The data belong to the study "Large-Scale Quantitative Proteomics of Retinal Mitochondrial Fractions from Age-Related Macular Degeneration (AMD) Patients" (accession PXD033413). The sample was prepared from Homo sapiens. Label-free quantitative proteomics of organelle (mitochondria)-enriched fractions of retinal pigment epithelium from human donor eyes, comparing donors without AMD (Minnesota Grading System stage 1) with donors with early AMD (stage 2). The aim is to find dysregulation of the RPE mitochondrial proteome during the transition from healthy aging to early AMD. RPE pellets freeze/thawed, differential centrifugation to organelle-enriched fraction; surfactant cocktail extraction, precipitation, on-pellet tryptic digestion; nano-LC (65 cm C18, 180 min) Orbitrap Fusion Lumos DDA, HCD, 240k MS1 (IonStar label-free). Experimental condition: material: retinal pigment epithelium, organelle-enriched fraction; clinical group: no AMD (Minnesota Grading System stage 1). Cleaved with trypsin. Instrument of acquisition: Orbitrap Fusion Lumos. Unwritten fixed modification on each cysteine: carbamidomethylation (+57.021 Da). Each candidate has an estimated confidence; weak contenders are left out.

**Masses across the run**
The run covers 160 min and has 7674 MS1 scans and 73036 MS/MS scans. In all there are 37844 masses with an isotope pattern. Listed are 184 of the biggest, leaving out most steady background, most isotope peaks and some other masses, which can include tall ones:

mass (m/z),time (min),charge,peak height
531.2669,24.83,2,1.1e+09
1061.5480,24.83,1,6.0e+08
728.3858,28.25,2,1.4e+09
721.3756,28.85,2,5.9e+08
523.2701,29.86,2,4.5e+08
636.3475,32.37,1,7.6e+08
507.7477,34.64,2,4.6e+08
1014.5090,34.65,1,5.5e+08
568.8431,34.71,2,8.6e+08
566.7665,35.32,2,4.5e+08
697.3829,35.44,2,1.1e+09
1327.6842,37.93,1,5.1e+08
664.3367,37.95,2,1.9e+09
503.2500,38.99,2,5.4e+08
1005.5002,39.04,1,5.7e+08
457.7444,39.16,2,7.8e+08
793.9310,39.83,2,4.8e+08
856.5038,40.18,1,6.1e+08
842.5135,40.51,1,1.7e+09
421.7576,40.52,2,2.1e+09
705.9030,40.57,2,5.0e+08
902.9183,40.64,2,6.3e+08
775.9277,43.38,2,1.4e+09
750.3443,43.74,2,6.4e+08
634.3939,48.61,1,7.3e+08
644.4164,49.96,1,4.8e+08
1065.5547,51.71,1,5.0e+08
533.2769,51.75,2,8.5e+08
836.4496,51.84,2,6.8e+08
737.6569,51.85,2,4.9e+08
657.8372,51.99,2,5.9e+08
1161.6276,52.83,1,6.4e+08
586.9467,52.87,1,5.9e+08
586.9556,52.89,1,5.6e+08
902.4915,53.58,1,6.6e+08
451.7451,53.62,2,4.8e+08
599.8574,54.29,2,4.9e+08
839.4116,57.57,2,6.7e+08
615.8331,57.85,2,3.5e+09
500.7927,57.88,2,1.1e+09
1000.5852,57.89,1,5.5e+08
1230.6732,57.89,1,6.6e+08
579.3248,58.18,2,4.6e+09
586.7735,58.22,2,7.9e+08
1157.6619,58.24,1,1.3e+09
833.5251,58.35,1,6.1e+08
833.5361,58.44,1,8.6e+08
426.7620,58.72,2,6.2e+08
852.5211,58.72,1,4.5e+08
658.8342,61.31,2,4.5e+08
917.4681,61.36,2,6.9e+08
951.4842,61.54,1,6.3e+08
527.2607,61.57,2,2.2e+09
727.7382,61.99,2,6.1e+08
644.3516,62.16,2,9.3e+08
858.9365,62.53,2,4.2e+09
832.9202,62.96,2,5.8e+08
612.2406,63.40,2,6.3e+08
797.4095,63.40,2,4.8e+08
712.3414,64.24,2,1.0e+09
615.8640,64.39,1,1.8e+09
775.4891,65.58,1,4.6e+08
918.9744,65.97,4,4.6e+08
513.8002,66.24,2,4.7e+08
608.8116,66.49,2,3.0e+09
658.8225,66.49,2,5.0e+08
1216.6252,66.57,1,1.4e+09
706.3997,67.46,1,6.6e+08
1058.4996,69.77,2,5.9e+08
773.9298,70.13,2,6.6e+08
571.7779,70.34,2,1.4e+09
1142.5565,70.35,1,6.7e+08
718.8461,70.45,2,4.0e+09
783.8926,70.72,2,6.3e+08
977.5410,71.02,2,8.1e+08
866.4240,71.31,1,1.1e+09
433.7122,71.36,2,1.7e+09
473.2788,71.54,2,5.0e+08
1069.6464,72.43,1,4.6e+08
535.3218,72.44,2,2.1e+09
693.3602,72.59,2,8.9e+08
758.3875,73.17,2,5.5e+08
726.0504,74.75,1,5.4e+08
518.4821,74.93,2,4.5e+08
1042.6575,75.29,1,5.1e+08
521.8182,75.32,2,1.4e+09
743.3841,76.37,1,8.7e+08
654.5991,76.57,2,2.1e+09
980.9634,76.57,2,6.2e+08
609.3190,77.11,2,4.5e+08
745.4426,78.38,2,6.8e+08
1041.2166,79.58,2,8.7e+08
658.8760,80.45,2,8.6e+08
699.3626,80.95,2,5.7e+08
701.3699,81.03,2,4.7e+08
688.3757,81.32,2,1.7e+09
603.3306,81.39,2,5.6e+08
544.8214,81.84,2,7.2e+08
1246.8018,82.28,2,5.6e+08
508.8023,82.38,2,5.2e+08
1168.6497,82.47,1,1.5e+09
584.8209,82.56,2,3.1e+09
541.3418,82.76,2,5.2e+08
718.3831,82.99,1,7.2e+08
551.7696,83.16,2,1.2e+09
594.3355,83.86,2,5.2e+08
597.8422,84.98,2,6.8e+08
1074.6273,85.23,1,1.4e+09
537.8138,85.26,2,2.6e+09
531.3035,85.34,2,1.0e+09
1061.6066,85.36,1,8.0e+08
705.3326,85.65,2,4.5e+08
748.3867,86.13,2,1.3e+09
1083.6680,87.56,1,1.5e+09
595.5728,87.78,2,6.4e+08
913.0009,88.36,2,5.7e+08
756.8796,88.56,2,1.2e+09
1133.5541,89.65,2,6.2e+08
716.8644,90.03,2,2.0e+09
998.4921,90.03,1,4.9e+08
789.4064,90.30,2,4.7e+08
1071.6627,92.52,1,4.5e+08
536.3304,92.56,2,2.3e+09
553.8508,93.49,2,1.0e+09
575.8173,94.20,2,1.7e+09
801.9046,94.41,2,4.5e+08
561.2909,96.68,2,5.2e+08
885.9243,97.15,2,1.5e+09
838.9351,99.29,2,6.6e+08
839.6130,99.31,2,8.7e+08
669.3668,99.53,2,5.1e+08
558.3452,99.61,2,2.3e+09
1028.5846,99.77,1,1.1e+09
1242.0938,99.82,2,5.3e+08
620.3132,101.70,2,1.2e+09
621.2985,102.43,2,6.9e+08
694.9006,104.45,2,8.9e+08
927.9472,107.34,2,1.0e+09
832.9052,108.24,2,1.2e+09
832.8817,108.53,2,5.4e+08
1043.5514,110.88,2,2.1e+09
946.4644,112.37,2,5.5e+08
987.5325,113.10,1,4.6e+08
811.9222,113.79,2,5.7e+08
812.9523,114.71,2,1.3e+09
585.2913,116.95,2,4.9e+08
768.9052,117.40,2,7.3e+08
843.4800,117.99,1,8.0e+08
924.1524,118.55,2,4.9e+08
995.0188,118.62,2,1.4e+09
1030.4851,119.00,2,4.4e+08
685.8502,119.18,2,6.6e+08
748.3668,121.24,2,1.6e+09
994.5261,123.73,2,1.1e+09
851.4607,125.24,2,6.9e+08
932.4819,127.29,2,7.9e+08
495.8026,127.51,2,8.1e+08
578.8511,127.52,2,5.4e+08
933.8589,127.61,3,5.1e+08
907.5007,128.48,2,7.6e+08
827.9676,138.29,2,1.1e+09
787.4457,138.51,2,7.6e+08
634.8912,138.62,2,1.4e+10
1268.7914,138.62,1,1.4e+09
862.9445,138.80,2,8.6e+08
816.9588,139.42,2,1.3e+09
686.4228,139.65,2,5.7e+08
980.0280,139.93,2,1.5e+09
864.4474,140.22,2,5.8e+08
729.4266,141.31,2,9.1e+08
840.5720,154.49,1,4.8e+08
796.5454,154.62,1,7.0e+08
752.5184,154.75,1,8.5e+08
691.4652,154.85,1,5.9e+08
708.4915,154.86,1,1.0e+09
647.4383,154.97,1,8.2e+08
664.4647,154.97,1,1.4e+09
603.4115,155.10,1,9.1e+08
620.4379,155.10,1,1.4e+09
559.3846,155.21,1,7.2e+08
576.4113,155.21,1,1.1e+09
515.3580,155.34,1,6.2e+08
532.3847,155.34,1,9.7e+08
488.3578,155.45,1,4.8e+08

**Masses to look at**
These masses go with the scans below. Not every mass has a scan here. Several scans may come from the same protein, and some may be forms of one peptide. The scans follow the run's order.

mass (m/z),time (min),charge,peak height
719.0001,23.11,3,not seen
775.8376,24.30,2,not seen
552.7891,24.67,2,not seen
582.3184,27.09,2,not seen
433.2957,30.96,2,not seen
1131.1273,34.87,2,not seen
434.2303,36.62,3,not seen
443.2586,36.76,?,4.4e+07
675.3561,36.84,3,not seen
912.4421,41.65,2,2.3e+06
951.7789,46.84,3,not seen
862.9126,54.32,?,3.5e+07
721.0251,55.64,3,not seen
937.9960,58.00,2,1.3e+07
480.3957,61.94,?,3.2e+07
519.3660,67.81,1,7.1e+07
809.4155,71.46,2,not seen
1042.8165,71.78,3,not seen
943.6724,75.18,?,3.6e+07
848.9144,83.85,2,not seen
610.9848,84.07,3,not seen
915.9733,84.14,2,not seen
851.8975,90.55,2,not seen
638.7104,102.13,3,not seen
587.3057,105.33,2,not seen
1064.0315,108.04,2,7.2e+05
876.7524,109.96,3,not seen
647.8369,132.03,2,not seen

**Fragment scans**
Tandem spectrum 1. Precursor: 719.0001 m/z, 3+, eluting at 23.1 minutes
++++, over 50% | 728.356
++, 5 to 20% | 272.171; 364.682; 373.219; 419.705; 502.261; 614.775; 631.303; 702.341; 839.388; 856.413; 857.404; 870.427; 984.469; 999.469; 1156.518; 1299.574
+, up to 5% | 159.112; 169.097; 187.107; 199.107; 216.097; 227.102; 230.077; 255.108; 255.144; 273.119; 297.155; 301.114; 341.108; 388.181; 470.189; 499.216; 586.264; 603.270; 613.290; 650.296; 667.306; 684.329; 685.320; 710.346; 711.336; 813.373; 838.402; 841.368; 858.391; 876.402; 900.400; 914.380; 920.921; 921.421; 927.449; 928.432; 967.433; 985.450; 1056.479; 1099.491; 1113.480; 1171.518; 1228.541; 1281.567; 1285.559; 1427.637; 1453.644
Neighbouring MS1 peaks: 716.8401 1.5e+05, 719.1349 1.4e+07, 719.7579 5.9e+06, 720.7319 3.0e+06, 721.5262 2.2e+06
Proposed peptide: VSQGSKDPAEGDGAQPEETPR [99%]
Peak identities: a2 = 159.112; b2-H2O = 169.097; b2 = 187.107; int. TP = 199.107; int. SQ = 216.097; int. PE = 227.102; int. GDG = 230.077; int. SQG-H2O = 255.108; y2-NH3 = 255.144; y2 = 272.171; int. SQG = 273.119; b3-H2O = 297.155; int. GDGA = 301.114; y6++ = 364.682; y3 = 373.219; int. GSKD = 388.181; y7-H2O++ = 419.705; int. PAEGD = 470.189; y4 = 502.261; b12++ = 586.264; y5-H2O = 613.290; b13++ = 614.775; y5 = 631.303; b14++ = 650.296; b7-H2O = 684.329; b7 = 702.341; y6-H2O = 710.346; y6 = 728.356; y7-H2O = 838.402; y7-NH3 = 839.388; y7 = 856.413; b9 = 870.427; y18++ = 920.921; y18++ M+1 = 921.421; y8 = 927.449; y9 = 984.469; b10 = 999.469; y10 = 1099.491; y11 = 1156.518; b12 = 1171.518; b13 = 1228.541; b14-H2O = 1281.567; y12 = 1285.559; b14 = 1299.574; b15 = 1427.637; y14 = 1453.644

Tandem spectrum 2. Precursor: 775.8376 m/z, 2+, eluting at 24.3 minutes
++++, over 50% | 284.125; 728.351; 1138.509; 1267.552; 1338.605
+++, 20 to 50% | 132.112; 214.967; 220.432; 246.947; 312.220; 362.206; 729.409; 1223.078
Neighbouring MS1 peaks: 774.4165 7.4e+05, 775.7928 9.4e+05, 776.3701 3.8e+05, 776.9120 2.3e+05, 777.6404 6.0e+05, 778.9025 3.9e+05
Proposed peptide: DPAEGD[Dehydrated]GAQPEETPR [35%]
Peak identities: b3 = 284.125; y6 = 728.351; y11 = 1138.509; y12 = 1267.552; y13 = 1338.605

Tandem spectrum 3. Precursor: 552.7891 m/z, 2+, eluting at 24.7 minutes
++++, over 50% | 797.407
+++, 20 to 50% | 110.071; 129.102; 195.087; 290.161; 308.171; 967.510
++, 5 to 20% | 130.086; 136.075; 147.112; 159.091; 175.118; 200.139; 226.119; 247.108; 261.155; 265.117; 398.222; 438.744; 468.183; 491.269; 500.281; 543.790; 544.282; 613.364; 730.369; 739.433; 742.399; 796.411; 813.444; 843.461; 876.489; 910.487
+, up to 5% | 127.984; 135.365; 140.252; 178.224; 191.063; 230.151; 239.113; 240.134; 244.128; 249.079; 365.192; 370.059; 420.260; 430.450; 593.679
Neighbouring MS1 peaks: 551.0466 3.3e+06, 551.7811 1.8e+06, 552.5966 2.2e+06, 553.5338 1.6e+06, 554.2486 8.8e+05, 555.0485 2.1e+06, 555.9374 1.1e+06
Proposed peptide: HGIPMSHVAR [90%]
Peak identities: H immonium = 110.071; y1 = 175.118; b2 = 195.087; b3-H2O = 290.161; b3 = 308.171; y7 = 797.407; y8 = 910.487; y9 = 967.510

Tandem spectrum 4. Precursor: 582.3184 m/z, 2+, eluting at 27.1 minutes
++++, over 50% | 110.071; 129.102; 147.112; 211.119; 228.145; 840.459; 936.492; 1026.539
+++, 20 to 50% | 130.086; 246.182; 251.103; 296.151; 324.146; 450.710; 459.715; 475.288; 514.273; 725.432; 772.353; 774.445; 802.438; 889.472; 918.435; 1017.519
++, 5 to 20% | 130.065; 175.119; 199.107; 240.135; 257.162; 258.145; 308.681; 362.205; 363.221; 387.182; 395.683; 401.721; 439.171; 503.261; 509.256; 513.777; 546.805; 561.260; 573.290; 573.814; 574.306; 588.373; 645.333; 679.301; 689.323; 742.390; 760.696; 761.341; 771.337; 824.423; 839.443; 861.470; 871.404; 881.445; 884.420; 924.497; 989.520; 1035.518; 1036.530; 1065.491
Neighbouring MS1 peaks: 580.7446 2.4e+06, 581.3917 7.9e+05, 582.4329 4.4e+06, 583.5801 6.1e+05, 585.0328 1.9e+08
Proposed peptide: ARPPPPWSQK [99%]
Peak identities: y1-H2O = 129.102; y1-NH3 = 130.086; y1 = 147.112; b2-NH3 = 211.119; b2 = 228.145; y2-H2O = 257.162; y2-NH3 = 258.145; b6++ = 308.681; y3 = 362.205; b7++ = 401.721; y9++ = 546.805; parent-NH3++ = 573.814; y5 = 645.333; y6 = 742.390; a7 = 774.445; b7 = 802.438; y7 = 839.443; a8 = 861.470; b8 = 889.472; y8 = 936.492; b9 = 1017.519

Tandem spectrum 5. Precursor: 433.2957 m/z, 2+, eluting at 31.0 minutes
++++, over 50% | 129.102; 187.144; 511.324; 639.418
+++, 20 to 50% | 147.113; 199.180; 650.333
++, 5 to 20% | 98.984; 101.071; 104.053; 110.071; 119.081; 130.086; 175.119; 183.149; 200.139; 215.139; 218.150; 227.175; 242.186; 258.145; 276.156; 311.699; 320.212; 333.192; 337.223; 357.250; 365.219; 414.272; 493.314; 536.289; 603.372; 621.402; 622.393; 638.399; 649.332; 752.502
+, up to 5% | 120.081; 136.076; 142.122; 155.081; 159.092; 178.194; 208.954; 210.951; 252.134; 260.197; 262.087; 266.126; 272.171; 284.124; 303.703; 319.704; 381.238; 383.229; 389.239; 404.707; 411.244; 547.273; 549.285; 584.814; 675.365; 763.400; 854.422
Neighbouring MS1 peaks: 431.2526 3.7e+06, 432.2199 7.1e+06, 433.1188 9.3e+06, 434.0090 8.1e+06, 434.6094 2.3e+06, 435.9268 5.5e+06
Proposed peptide: LLKPGPLK [99%]
Peak identities: y1-H2O = 129.102; y1-NH3 = 130.086; y1 = 147.113; int. PG = 155.081; a2 = 199.180; b4-NH3++ = 218.150; b2 = 227.175; y2-H2O = 242.186; int. PGP = 252.134; y2 = 260.197; b6++ = 303.703; y6-NH3++ = 311.699; y6++ = 320.212; y3 = 357.250; int. PGPL = 365.219; y4 = 414.272; y5 = 511.324; y6-NH3 = 622.393; y6 = 639.418; y7 = 752.502

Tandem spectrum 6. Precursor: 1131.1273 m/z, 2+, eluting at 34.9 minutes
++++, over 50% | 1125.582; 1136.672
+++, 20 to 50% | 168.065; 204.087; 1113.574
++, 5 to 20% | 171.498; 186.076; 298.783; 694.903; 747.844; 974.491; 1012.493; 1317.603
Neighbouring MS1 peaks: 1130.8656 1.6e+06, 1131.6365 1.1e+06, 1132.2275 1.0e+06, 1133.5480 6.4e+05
Proposed peptide: LYGLILMSSFIFLSDTLSLK [60%]
Peak identities: b10 = 1125.582; y10 = 1136.672

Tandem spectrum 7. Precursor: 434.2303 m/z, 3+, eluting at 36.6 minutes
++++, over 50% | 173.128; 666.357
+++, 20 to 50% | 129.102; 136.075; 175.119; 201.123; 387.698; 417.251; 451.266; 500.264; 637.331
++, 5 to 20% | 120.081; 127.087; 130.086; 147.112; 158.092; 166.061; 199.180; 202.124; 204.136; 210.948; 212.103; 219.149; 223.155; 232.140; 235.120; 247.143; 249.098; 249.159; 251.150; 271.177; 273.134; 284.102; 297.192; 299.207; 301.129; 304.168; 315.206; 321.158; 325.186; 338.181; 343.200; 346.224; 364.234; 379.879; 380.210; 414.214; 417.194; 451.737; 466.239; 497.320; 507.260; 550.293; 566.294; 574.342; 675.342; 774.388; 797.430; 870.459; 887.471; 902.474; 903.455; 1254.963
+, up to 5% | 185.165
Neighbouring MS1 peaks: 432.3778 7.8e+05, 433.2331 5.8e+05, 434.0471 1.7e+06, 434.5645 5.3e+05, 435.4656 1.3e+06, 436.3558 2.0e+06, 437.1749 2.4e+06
Proposed peptide: YHIIHADIYR [99%]
Peak identities: Y immonium = 136.075; y1-NH3 = 158.092; y1 = 175.119; a2 = 273.134; b2 = 301.129; y2-NH3 = 321.158; y2 = 338.181; int. HII = 364.234; y9+++ = 379.879; y9+++ M+1 = 380.210; y6++ = 387.698; b3 = 414.214; y3 = 451.266; y4 = 566.294; y5 = 637.331; y6 = 774.388; y7 = 887.471

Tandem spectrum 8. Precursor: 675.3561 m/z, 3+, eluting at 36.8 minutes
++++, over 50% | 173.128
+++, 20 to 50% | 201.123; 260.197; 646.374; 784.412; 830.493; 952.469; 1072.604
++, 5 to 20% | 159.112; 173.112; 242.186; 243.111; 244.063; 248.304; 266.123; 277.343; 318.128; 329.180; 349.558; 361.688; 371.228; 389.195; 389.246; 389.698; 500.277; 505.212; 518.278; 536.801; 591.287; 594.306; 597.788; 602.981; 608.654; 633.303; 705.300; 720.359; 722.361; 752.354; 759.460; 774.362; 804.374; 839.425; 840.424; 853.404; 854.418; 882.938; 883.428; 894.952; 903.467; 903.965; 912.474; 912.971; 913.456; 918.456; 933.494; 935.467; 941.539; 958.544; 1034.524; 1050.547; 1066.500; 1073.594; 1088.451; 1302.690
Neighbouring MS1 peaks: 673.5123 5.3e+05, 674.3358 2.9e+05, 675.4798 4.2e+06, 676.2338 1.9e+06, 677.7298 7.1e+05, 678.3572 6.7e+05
Proposed peptide: TVQQHQMVNQALKEEIK [99%]
Peak identities: a2 = 173.128; b2 = 201.123; y2-H2O = 242.186; y2 = 260.197; int. QH = 266.123; b3 = 329.180; b6++ = 361.688; y3-H2O = 371.228; y3 = 389.246; y4-H2O = 500.277; y4 = 518.278; y9++ = 536.801; b5 = 594.306; b10++ = 597.788; y15+++ = 608.654; b11++ = 633.303; y5 = 646.374; b6 = 722.361; y6 = 759.460; y13++ = 784.412; y7 = 830.493; y14-H2O++ = 839.425; b7 = 853.404; b15++ = 882.938; y15-H2O++ = 903.467; y15-NH3++ = 903.965; y15++ = 912.474; y15++ M+1 = 912.971; y8-NH3 = 941.539; b8 = 952.469; y8 = 958.544; b9 = 1066.500; y9 = 1072.604; y11 = 1302.690

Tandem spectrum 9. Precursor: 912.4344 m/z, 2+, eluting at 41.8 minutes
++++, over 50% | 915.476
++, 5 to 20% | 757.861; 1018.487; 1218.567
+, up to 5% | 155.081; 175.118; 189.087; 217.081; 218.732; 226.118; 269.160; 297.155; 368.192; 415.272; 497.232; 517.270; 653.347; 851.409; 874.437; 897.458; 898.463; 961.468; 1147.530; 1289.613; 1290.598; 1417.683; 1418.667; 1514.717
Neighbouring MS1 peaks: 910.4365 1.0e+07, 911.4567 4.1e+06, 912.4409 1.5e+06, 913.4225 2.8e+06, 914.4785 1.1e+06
Proposed peptide: not identified

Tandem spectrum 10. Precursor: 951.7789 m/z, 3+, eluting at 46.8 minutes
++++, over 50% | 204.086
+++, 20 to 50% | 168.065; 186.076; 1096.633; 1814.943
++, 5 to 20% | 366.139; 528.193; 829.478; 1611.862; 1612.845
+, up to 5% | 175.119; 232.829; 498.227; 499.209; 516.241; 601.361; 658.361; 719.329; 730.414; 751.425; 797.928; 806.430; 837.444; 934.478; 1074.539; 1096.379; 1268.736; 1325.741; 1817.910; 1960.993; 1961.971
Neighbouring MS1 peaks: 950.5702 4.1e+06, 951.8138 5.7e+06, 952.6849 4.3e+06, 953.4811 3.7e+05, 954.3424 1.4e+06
Proposed peptide: no confident match

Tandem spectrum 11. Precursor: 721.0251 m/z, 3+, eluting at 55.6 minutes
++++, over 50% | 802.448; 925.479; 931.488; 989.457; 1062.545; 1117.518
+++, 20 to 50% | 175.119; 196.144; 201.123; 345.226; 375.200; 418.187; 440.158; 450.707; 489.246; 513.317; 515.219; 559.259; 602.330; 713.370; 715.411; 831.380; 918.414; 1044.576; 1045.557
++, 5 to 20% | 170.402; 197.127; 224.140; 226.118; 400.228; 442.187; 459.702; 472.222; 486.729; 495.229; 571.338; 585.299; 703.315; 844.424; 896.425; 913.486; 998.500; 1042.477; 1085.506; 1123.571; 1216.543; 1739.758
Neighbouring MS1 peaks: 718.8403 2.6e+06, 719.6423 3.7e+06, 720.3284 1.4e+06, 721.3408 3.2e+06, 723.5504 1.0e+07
Proposed peptide: TCRPSTQSAQIESLLNNNK [99%]
Peak identities: int. SL = 201.123; y3 = 375.200; b3 = 418.187; b8-H2O++ = 450.707; b8++ = 459.702; y4-NH3 = 472.222; y4 = 489.246; b9++ = 495.229; b10++ = 559.259; y5-NH3 = 585.299; y5 = 602.330; b6 = 703.315; y6 = 715.411; y7 = 802.448; b7 = 831.380; y8-H2O = 913.486; b8 = 918.414; y8 = 931.488; b9 = 989.457; y9 = 1044.576; b10 = 1117.518

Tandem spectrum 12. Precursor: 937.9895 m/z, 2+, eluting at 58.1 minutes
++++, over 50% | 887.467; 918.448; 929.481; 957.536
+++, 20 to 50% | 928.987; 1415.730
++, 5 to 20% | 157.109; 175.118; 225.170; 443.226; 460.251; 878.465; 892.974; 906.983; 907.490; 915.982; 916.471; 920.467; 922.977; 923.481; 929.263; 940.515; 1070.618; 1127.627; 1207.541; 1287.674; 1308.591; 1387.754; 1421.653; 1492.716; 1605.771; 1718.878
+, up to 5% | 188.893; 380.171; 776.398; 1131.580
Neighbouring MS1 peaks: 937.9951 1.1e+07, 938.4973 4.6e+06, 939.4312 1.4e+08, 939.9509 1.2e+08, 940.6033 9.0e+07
Proposed peptide: RLLALTSSDLGCQPSRT [99%]
Peak identities: y4-NH3 = 443.226; y4 = 460.251; b16++ = 878.465; y8 = 918.448; parent-H2O++ = 928.987; parent-NH3++ = 929.481; b9-NH3 = 940.515; b9 = 957.536; b10 = 1070.618; b11 = 1127.627; y11 = 1207.541; b12 = 1287.674; y12 = 1308.591; b13 = 1415.730; y13 = 1421.653; y14 = 1492.716; y15 = 1605.771; y16 = 1718.878

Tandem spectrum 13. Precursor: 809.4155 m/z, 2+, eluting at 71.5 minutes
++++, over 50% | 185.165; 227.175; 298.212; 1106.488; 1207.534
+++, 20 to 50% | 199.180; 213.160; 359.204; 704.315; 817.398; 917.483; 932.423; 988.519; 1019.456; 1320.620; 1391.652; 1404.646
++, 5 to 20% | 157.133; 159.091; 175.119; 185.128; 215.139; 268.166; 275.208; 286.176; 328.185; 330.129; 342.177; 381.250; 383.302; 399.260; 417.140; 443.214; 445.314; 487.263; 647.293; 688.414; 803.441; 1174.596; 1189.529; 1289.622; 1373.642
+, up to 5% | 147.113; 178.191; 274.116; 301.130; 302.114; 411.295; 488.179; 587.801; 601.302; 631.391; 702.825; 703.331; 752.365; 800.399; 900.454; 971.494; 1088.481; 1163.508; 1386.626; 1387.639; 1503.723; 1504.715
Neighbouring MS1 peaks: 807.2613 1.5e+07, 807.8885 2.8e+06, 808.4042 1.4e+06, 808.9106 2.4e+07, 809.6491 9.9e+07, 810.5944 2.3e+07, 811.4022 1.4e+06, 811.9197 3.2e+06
Proposed peptide: LLALTSSDLGCQPSR [99%]
Peak identities: int. LA-CO = 157.133; y1 = 175.119; int. LA = 185.128; a2 = 199.180; int. LT = 215.139; b2 = 227.175; int. ALT-H2O = 268.166; int. ALT = 286.176; b3 = 298.212; y3-NH3 = 342.177; y3 = 359.204; a4 = 383.302; int. LALT = 399.260; b4 = 411.295; y4 = 487.263; y5 = 647.293; y6 = 704.315; y7 = 817.398; y8 = 932.423; y9 = 1019.456; y10-H2O = 1088.481; y10 = 1106.488; y11-H2O = 1189.529; y11 = 1207.534; y12 = 1320.620; y13-H2O = 1373.642; y13 = 1391.652
Probably co-isolated: IVDDWANDGWGLKK (2+, m/z 808.91): y1 = 147.113; b2 = 213.160; y2 = 275.208; b3 = 328.185; b4 = 443.214; y4 = 445.314; y5 = 631.391; y6 = 688.414; y7 = 803.441; y8 = 917.483; y9 = 988.519; y10 = 1174.596; y11 = 1289.622; y12 = 1404.646; y13 = 1503.723

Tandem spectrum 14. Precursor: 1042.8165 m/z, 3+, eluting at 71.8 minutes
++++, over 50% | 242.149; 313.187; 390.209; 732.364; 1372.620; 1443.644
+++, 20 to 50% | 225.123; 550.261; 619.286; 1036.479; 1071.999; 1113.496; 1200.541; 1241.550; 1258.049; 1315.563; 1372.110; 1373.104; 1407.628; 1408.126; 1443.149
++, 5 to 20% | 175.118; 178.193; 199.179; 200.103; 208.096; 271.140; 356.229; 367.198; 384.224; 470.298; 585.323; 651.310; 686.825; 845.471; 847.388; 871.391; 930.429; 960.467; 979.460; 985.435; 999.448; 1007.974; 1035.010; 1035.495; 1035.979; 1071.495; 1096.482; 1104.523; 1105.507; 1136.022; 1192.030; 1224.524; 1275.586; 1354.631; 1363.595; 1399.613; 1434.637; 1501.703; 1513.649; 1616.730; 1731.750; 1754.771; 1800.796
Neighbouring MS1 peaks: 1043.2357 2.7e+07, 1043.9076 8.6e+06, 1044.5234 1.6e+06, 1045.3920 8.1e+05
Proposed peptide: LQAALDDEEAGGRPAMEPGNGSLDLGGDSAGR [99%]
Peak identities: y1 = 175.118; int. QA = 200.103; b2-NH3 = 225.123; b2 = 242.149; int. QAA = 271.140; b3 = 313.187; a4 = 356.229; b4-NH3 = 367.198; b4 = 384.224; y4 = 390.209; y7 = 619.286; y15++ = 686.825; y8 = 732.364; y9 = 847.388; y10 = 960.467; b9 = 985.435; y22++ = 1035.979; y22++ M+1 = 1036.479; y23++ = 1071.495; y23++ M+1 = 1071.999; b11-NH3 = 1096.482; y12 = 1104.523; b11 = 1113.496; y24++ = 1136.022; y25-NH3++ = 1192.030; y25++ = 1200.541; y26++ = 1258.049; y14 = 1275.586; y27++ = 1315.563; y15-H2O = 1354.631; y28-NH3++ = 1363.595; y28++ = 1372.110; y15 = 1372.620; y29++ = 1407.628; y29++ M+1 = 1408.126; y30-NH3++ = 1434.637; y30++ = 1443.149; y30++ M+1 = 1443.644; y16 = 1501.703; b17 = 1754.771; y19 = 1800.796
Probably co-isolated: LIKDDFLQQNGYTPYDR (2+, m/z 1043.51): b4 = 470.298; y4 = 550.261; b5 = 585.323; y5 = 651.310; b7 = 845.471; y7 = 871.391; y10 = 1241.550; y13 = 1616.730; y14 = 1731.750

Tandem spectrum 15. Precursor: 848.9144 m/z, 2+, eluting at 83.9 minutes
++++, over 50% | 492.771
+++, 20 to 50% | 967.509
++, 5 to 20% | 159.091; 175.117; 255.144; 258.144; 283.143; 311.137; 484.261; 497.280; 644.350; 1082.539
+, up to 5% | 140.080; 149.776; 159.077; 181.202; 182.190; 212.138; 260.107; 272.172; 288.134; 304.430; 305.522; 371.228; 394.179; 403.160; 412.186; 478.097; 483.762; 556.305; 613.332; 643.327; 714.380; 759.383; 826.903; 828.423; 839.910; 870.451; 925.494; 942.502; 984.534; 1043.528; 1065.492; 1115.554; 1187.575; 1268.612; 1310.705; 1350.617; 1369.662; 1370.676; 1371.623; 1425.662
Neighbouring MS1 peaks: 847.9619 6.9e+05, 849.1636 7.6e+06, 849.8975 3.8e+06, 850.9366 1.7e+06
Proposed peptide: YFTWDPSRFPQPR [99%]
Peak identities: W immonium = 159.091; y1 = 175.117; y2-NH3 = 255.144; y2 = 272.172; a2 = 283.143; int. TW = 288.134; b2 = 311.137; b3-H2O = 394.179; int. TWD = 403.160; b3 = 412.186; y8-H2O++ = 483.762; y8-NH3++ = 484.261; y8++ = 492.771; y4 = 497.280; y10++ = 643.327; y5 = 644.350; parent-H2O++ = 839.910; y7-NH3 = 870.451; y8-NH3 = 967.509; y8 = 984.534; y9-NH3 = 1082.539; y10-NH3 = 1268.612; y11-NH3 = 1369.662; y11-NH3 M+1 = 1370.676; b11 = 1425.662

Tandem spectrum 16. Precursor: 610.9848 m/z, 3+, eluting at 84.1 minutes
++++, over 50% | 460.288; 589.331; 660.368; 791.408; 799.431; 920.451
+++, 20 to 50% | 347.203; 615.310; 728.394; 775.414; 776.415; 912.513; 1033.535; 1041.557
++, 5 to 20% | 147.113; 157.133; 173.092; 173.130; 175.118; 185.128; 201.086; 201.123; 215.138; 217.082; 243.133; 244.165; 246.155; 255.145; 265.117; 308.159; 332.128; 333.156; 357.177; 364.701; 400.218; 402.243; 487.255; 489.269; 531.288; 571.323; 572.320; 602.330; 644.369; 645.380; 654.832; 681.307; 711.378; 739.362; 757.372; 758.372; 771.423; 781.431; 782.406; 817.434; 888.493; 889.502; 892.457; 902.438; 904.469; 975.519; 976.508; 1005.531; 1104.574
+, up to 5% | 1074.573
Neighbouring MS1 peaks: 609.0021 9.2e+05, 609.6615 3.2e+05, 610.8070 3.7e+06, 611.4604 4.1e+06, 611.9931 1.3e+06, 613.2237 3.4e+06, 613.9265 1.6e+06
Proposed peptide: VEQALSEVASSLQSSAPK [90%]
Peak identities: y1 = 147.113; a2 = 201.123; y2 = 244.165; b3 = 357.177; y8-H2O++ = 400.218; y5 = 489.269; b7-H2O = 739.362; b7 = 757.372; y8-H2O = 799.431; y8 = 817.434; y9 = 904.469; y10 = 975.519; y11 = 1074.573
Probably co-isolated: KTQEQLALEMAELTAR (3+, m/z 611.32): y1 = 175.118; y2 = 246.155; y3 = 347.203; y4 = 460.288; y5 = 589.331; b5 = 615.310; y6 = 660.368; b6 = 728.394; y7 = 791.408; b8 = 912.513; y8 = 920.451; y9 = 1033.535; b9 = 1041.557; y10 = 1104.574

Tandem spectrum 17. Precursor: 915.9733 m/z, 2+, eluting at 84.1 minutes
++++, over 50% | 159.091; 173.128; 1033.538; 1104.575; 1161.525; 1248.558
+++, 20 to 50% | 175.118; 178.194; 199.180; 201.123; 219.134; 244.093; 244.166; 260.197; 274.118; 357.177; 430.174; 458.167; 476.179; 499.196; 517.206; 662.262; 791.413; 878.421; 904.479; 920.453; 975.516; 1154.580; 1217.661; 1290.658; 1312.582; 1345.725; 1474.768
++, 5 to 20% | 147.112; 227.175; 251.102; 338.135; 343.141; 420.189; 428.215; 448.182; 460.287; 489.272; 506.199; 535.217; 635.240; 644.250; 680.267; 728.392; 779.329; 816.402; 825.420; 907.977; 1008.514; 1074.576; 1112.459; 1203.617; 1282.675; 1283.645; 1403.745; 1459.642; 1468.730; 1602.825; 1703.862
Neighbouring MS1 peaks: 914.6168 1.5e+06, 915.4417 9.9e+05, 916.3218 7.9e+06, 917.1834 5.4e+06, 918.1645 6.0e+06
The same neutral mass as scan 16, in a different charge state and at about the same time. The peaks in common include that scan's b3, y1, y2, y5, y9, y10 and y11.
Proposed peptide: VEQALSEVASSLQSSAPK [99%]
Peak identities: y1 = 147.112; a2 = 201.123; y2 = 244.166; b3 = 357.177; b4 = 428.215; y5 = 489.272; y9 = 904.479; y10 = 975.516; y11 = 1074.576; y12 = 1203.617; y13 = 1290.658; y14 = 1403.745; y15 = 1474.768; y16 = 1602.825
Probably co-isolated: KTQEQLALEMAELTAR (2+, m/z 916.48): y1 = 175.118; y4 = 460.287; b6 = 728.392; y7 = 791.413; y8 = 920.453; y9 = 1033.538; y10 = 1104.575; y11 = 1217.661; y12 = 1345.725; y15 = 1703.862

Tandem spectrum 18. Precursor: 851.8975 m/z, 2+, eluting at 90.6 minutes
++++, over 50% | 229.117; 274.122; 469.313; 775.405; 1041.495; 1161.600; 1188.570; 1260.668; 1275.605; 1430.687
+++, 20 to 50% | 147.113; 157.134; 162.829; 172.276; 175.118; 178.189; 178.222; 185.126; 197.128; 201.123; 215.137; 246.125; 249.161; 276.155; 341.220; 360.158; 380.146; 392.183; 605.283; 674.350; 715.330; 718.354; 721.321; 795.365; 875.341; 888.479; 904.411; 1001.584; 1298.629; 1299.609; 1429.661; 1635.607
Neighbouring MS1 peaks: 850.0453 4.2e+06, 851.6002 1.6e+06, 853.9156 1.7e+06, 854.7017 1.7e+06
Proposed peptide: LCMGSLHWLEEAEK [99%]
Peak identities: y1 = 147.113; a2 = 246.125; b2 = 274.122; y2 = 276.155; y5 = 605.283; y12++ = 715.330; y6 = 718.354; y13++ = 795.365; y8 = 1041.495; y11 = 1298.629; y12 = 1429.661

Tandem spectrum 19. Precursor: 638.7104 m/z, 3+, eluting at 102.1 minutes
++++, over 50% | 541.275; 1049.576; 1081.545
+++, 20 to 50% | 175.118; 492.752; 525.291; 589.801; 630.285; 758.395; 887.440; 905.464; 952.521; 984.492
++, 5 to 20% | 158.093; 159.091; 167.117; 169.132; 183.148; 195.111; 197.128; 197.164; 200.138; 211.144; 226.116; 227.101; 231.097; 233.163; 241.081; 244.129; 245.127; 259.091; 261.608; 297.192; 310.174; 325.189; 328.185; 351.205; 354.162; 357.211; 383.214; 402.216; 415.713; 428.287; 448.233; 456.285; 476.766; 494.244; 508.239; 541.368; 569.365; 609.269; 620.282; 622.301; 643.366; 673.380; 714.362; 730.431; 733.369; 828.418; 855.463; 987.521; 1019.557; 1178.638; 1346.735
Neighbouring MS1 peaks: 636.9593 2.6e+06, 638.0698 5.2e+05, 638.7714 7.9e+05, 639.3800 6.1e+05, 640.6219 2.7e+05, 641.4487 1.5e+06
Proposed peptide: KDVIIPAKPPVSFFSLR [90%]
Peak identities: y1-NH3 = 158.093; y1 = 175.118; b2-H2O = 226.116; b2-NH3 = 227.101; b2 = 244.129; int. PAK = 297.192; b3-H2O = 325.189; int. DVI = 328.185; a4 = 428.287; b4 = 456.285; y8++ = 476.766; y9++ = 525.291; a5 = 541.368; b5 = 569.365; y12++ = 673.380; y7 = 855.463; y8 = 952.521; y9 = 1049.576

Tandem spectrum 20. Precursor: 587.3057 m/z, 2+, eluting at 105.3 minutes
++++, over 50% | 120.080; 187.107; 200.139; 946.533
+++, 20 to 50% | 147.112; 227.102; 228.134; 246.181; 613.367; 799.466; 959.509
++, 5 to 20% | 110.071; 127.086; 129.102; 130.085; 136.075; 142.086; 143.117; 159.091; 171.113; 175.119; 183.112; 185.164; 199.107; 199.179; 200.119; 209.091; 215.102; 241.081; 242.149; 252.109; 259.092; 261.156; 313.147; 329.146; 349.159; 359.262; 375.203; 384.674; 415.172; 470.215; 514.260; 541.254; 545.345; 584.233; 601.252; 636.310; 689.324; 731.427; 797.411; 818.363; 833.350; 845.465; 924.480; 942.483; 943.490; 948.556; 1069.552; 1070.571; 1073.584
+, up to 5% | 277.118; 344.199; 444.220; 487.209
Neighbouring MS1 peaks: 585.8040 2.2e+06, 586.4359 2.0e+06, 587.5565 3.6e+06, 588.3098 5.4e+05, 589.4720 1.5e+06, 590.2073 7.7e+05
Proposed peptide: DVNNWWIVK [99%]
Peak identities: y1-H2O = 129.102; y1-NH3 = 130.085; y1 = 147.112; W immonium = 159.091; a2 = 187.107; b2 = 215.102; y2 = 246.181; b3 = 329.146; y3 = 359.262; int. NNW = 415.172; int. NWW = 487.209; y4 = 545.345; int. NNWW = 601.252; y5 = 731.427; y6 = 845.465; y7-NH3 = 942.483; y7-NH3 M+1 = 943.490; y7 = 959.509

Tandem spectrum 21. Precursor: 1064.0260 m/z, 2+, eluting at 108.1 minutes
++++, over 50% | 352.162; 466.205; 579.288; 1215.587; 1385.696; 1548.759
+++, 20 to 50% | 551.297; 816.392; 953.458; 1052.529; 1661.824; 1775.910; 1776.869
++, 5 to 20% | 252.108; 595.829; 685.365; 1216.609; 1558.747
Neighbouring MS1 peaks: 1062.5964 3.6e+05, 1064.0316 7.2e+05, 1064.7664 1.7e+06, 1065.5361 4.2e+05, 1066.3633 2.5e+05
Proposed peptide: DVHNIYGLYVHMATAD[Dehydrated]GLR [60%]; else DVHNIYGLYVHMAT[Dehydrated]ADGLR [25%]
Peak identities for the leading candidate: int. HN = 252.108; b3 = 352.162; b4 = 466.205; a5 = 551.297; b5 = 579.288; y7 = 685.365; y8 = 816.392; y9 = 953.458; y10 = 1052.529; y11 = 1215.587; y13 = 1385.696; y14 = 1548.759; y15 = 1661.824; y16 = 1775.910

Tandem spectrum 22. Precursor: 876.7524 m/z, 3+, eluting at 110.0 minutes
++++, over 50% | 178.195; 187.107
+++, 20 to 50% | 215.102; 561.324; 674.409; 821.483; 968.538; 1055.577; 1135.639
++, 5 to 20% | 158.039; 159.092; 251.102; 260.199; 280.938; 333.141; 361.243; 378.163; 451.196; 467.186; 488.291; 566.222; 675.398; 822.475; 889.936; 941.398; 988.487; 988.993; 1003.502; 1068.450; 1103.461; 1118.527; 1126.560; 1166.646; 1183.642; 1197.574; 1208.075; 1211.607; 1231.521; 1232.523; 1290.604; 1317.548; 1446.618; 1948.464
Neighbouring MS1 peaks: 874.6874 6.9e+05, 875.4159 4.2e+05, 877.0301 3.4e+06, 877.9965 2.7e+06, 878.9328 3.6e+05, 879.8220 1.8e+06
Proposed peptide: DVYSSTPTHDDVQQSFFLAETLK [99%]
Peak identities: a2 = 187.107; b2 = 215.102; int. YS = 251.102; y2 = 260.199; y3 = 361.243; b3 = 378.163; int. PTHD = 451.196; int. HDDV = 467.186; y5 = 561.324; int. PTHDD = 566.222; y6 = 674.409; y7 = 821.483; y8 = 968.538; y17++ = 988.487; y17++ M+1 = 988.993; y9 = 1055.577; b10 = 1103.461; y10 = 1183.642; b12 = 1317.548

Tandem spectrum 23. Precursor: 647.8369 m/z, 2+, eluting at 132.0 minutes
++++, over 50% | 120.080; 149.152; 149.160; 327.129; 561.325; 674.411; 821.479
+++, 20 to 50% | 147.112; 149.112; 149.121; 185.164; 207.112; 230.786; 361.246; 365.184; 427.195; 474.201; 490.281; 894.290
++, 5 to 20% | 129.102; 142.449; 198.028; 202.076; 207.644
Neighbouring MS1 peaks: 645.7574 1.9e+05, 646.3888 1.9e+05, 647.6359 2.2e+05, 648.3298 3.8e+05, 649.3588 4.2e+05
Compared with scan 22, the neutral mass is about 1333.58 Da lighter. The peaks in common include that scan's y3, y5, y6 and y7.
Proposed peptide: [Gln->pyro-Glu]-QQSFFLAETLK [99%]
Peak identities: F immonium = 120.080; y1-H2O = 129.102; y1 = 147.112; b3 = 327.129; y3 = 361.246; b4 = 474.201; y4 = 490.281; y5 = 561.325; y6 = 674.411; y7 = 821.479

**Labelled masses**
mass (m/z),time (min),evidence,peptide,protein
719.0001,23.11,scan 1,VSQGSKDPAEGDGAQPEETPR,GANAB
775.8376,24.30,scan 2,DPAEGD[Dehydrated]GAQPEETPR (only a guess),"GANAB, if the peptide is right"
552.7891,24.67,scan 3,HGIPMSHVAR,ACP1
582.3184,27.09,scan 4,ARPPPPWSQK,SCO1
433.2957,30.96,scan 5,LLKPGPLK,SFRP5
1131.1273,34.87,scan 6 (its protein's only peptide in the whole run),LYGLILMSSFIFLSDTLSLK (uncertain),"ADGRG4, if the peptide is right (rests on one peptide)"
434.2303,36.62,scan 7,YHIIHADIYR,MARS1
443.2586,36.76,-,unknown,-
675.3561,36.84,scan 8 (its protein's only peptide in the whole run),TVQQHQMVNQALKEEIK,BOLA3 (rests on one peptide)
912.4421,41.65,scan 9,unknown,-
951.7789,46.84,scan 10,unknown,-
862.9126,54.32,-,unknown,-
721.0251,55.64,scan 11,TCRPSTQSAQIESLLNNNK,MGAT2
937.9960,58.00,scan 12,RLLALTSSDLGCQPSRT,TMEM192
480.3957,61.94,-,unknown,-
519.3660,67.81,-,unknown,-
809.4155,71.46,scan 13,LLALTSSDLGCQPSR,TMEM192
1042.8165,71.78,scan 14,LQAALDDEEAGGRPAMEPGNGSLDLGGDSAGR,HNRNPU
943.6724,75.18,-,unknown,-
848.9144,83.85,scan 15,YFTWDPSRFPQPR,GANAB
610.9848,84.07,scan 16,VEQALSEVASSLQSSAPK,TTC7B
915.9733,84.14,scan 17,VEQALSEVASSLQSSAPK,TTC7B
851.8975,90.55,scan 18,LCMGSLHWLEEAEK,TTC7B
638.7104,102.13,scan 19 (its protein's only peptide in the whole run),KDVIIPAKPPVSFFSLR,TXNDC11 (rests on one peptide)
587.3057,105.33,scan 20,DVNNWWIVK,POMT1
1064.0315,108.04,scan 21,DVHNIYGLYVHMATAD[Dehydrated]GLR (site uncertain),GANAB
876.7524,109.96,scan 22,DVYSSTPTHDDVQQSFFLAETLK,MAN1A2
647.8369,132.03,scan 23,[Gln->pyro-Glu]-QQSFFLAETLK,MAN1A2 (or a close relative)

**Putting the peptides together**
- Scans 1, 15 and 21: 3 peptides of Neutral alpha-glucosidase AB (GANAB, Q14697). These scans cover residues 186-206, 438-450 and 570-588 of its 944 residues. Scan 2 may belong here too.
- Scans 12 and 13: 2 peptides of Transmembrane protein 192 (TMEM192, Q8IY95). These scans cover residues 255-271 of its 271 residues.
- Scans 16, 17 and 18: 2 peptides of Tetratricopeptide repeat protein 7B (TTC7B, Q86TV6). These scans cover residues 440-453 and 668-685 of its 843 residues.
- Scans 22 and 23: 2 peptides of Mannosyl-oligosaccharide 1,2-alpha-mannosidase IB (MAN1A2, O60476). These scans cover residues 576-598 of its 641 residues. 1 of the peptides could also come from a close relative.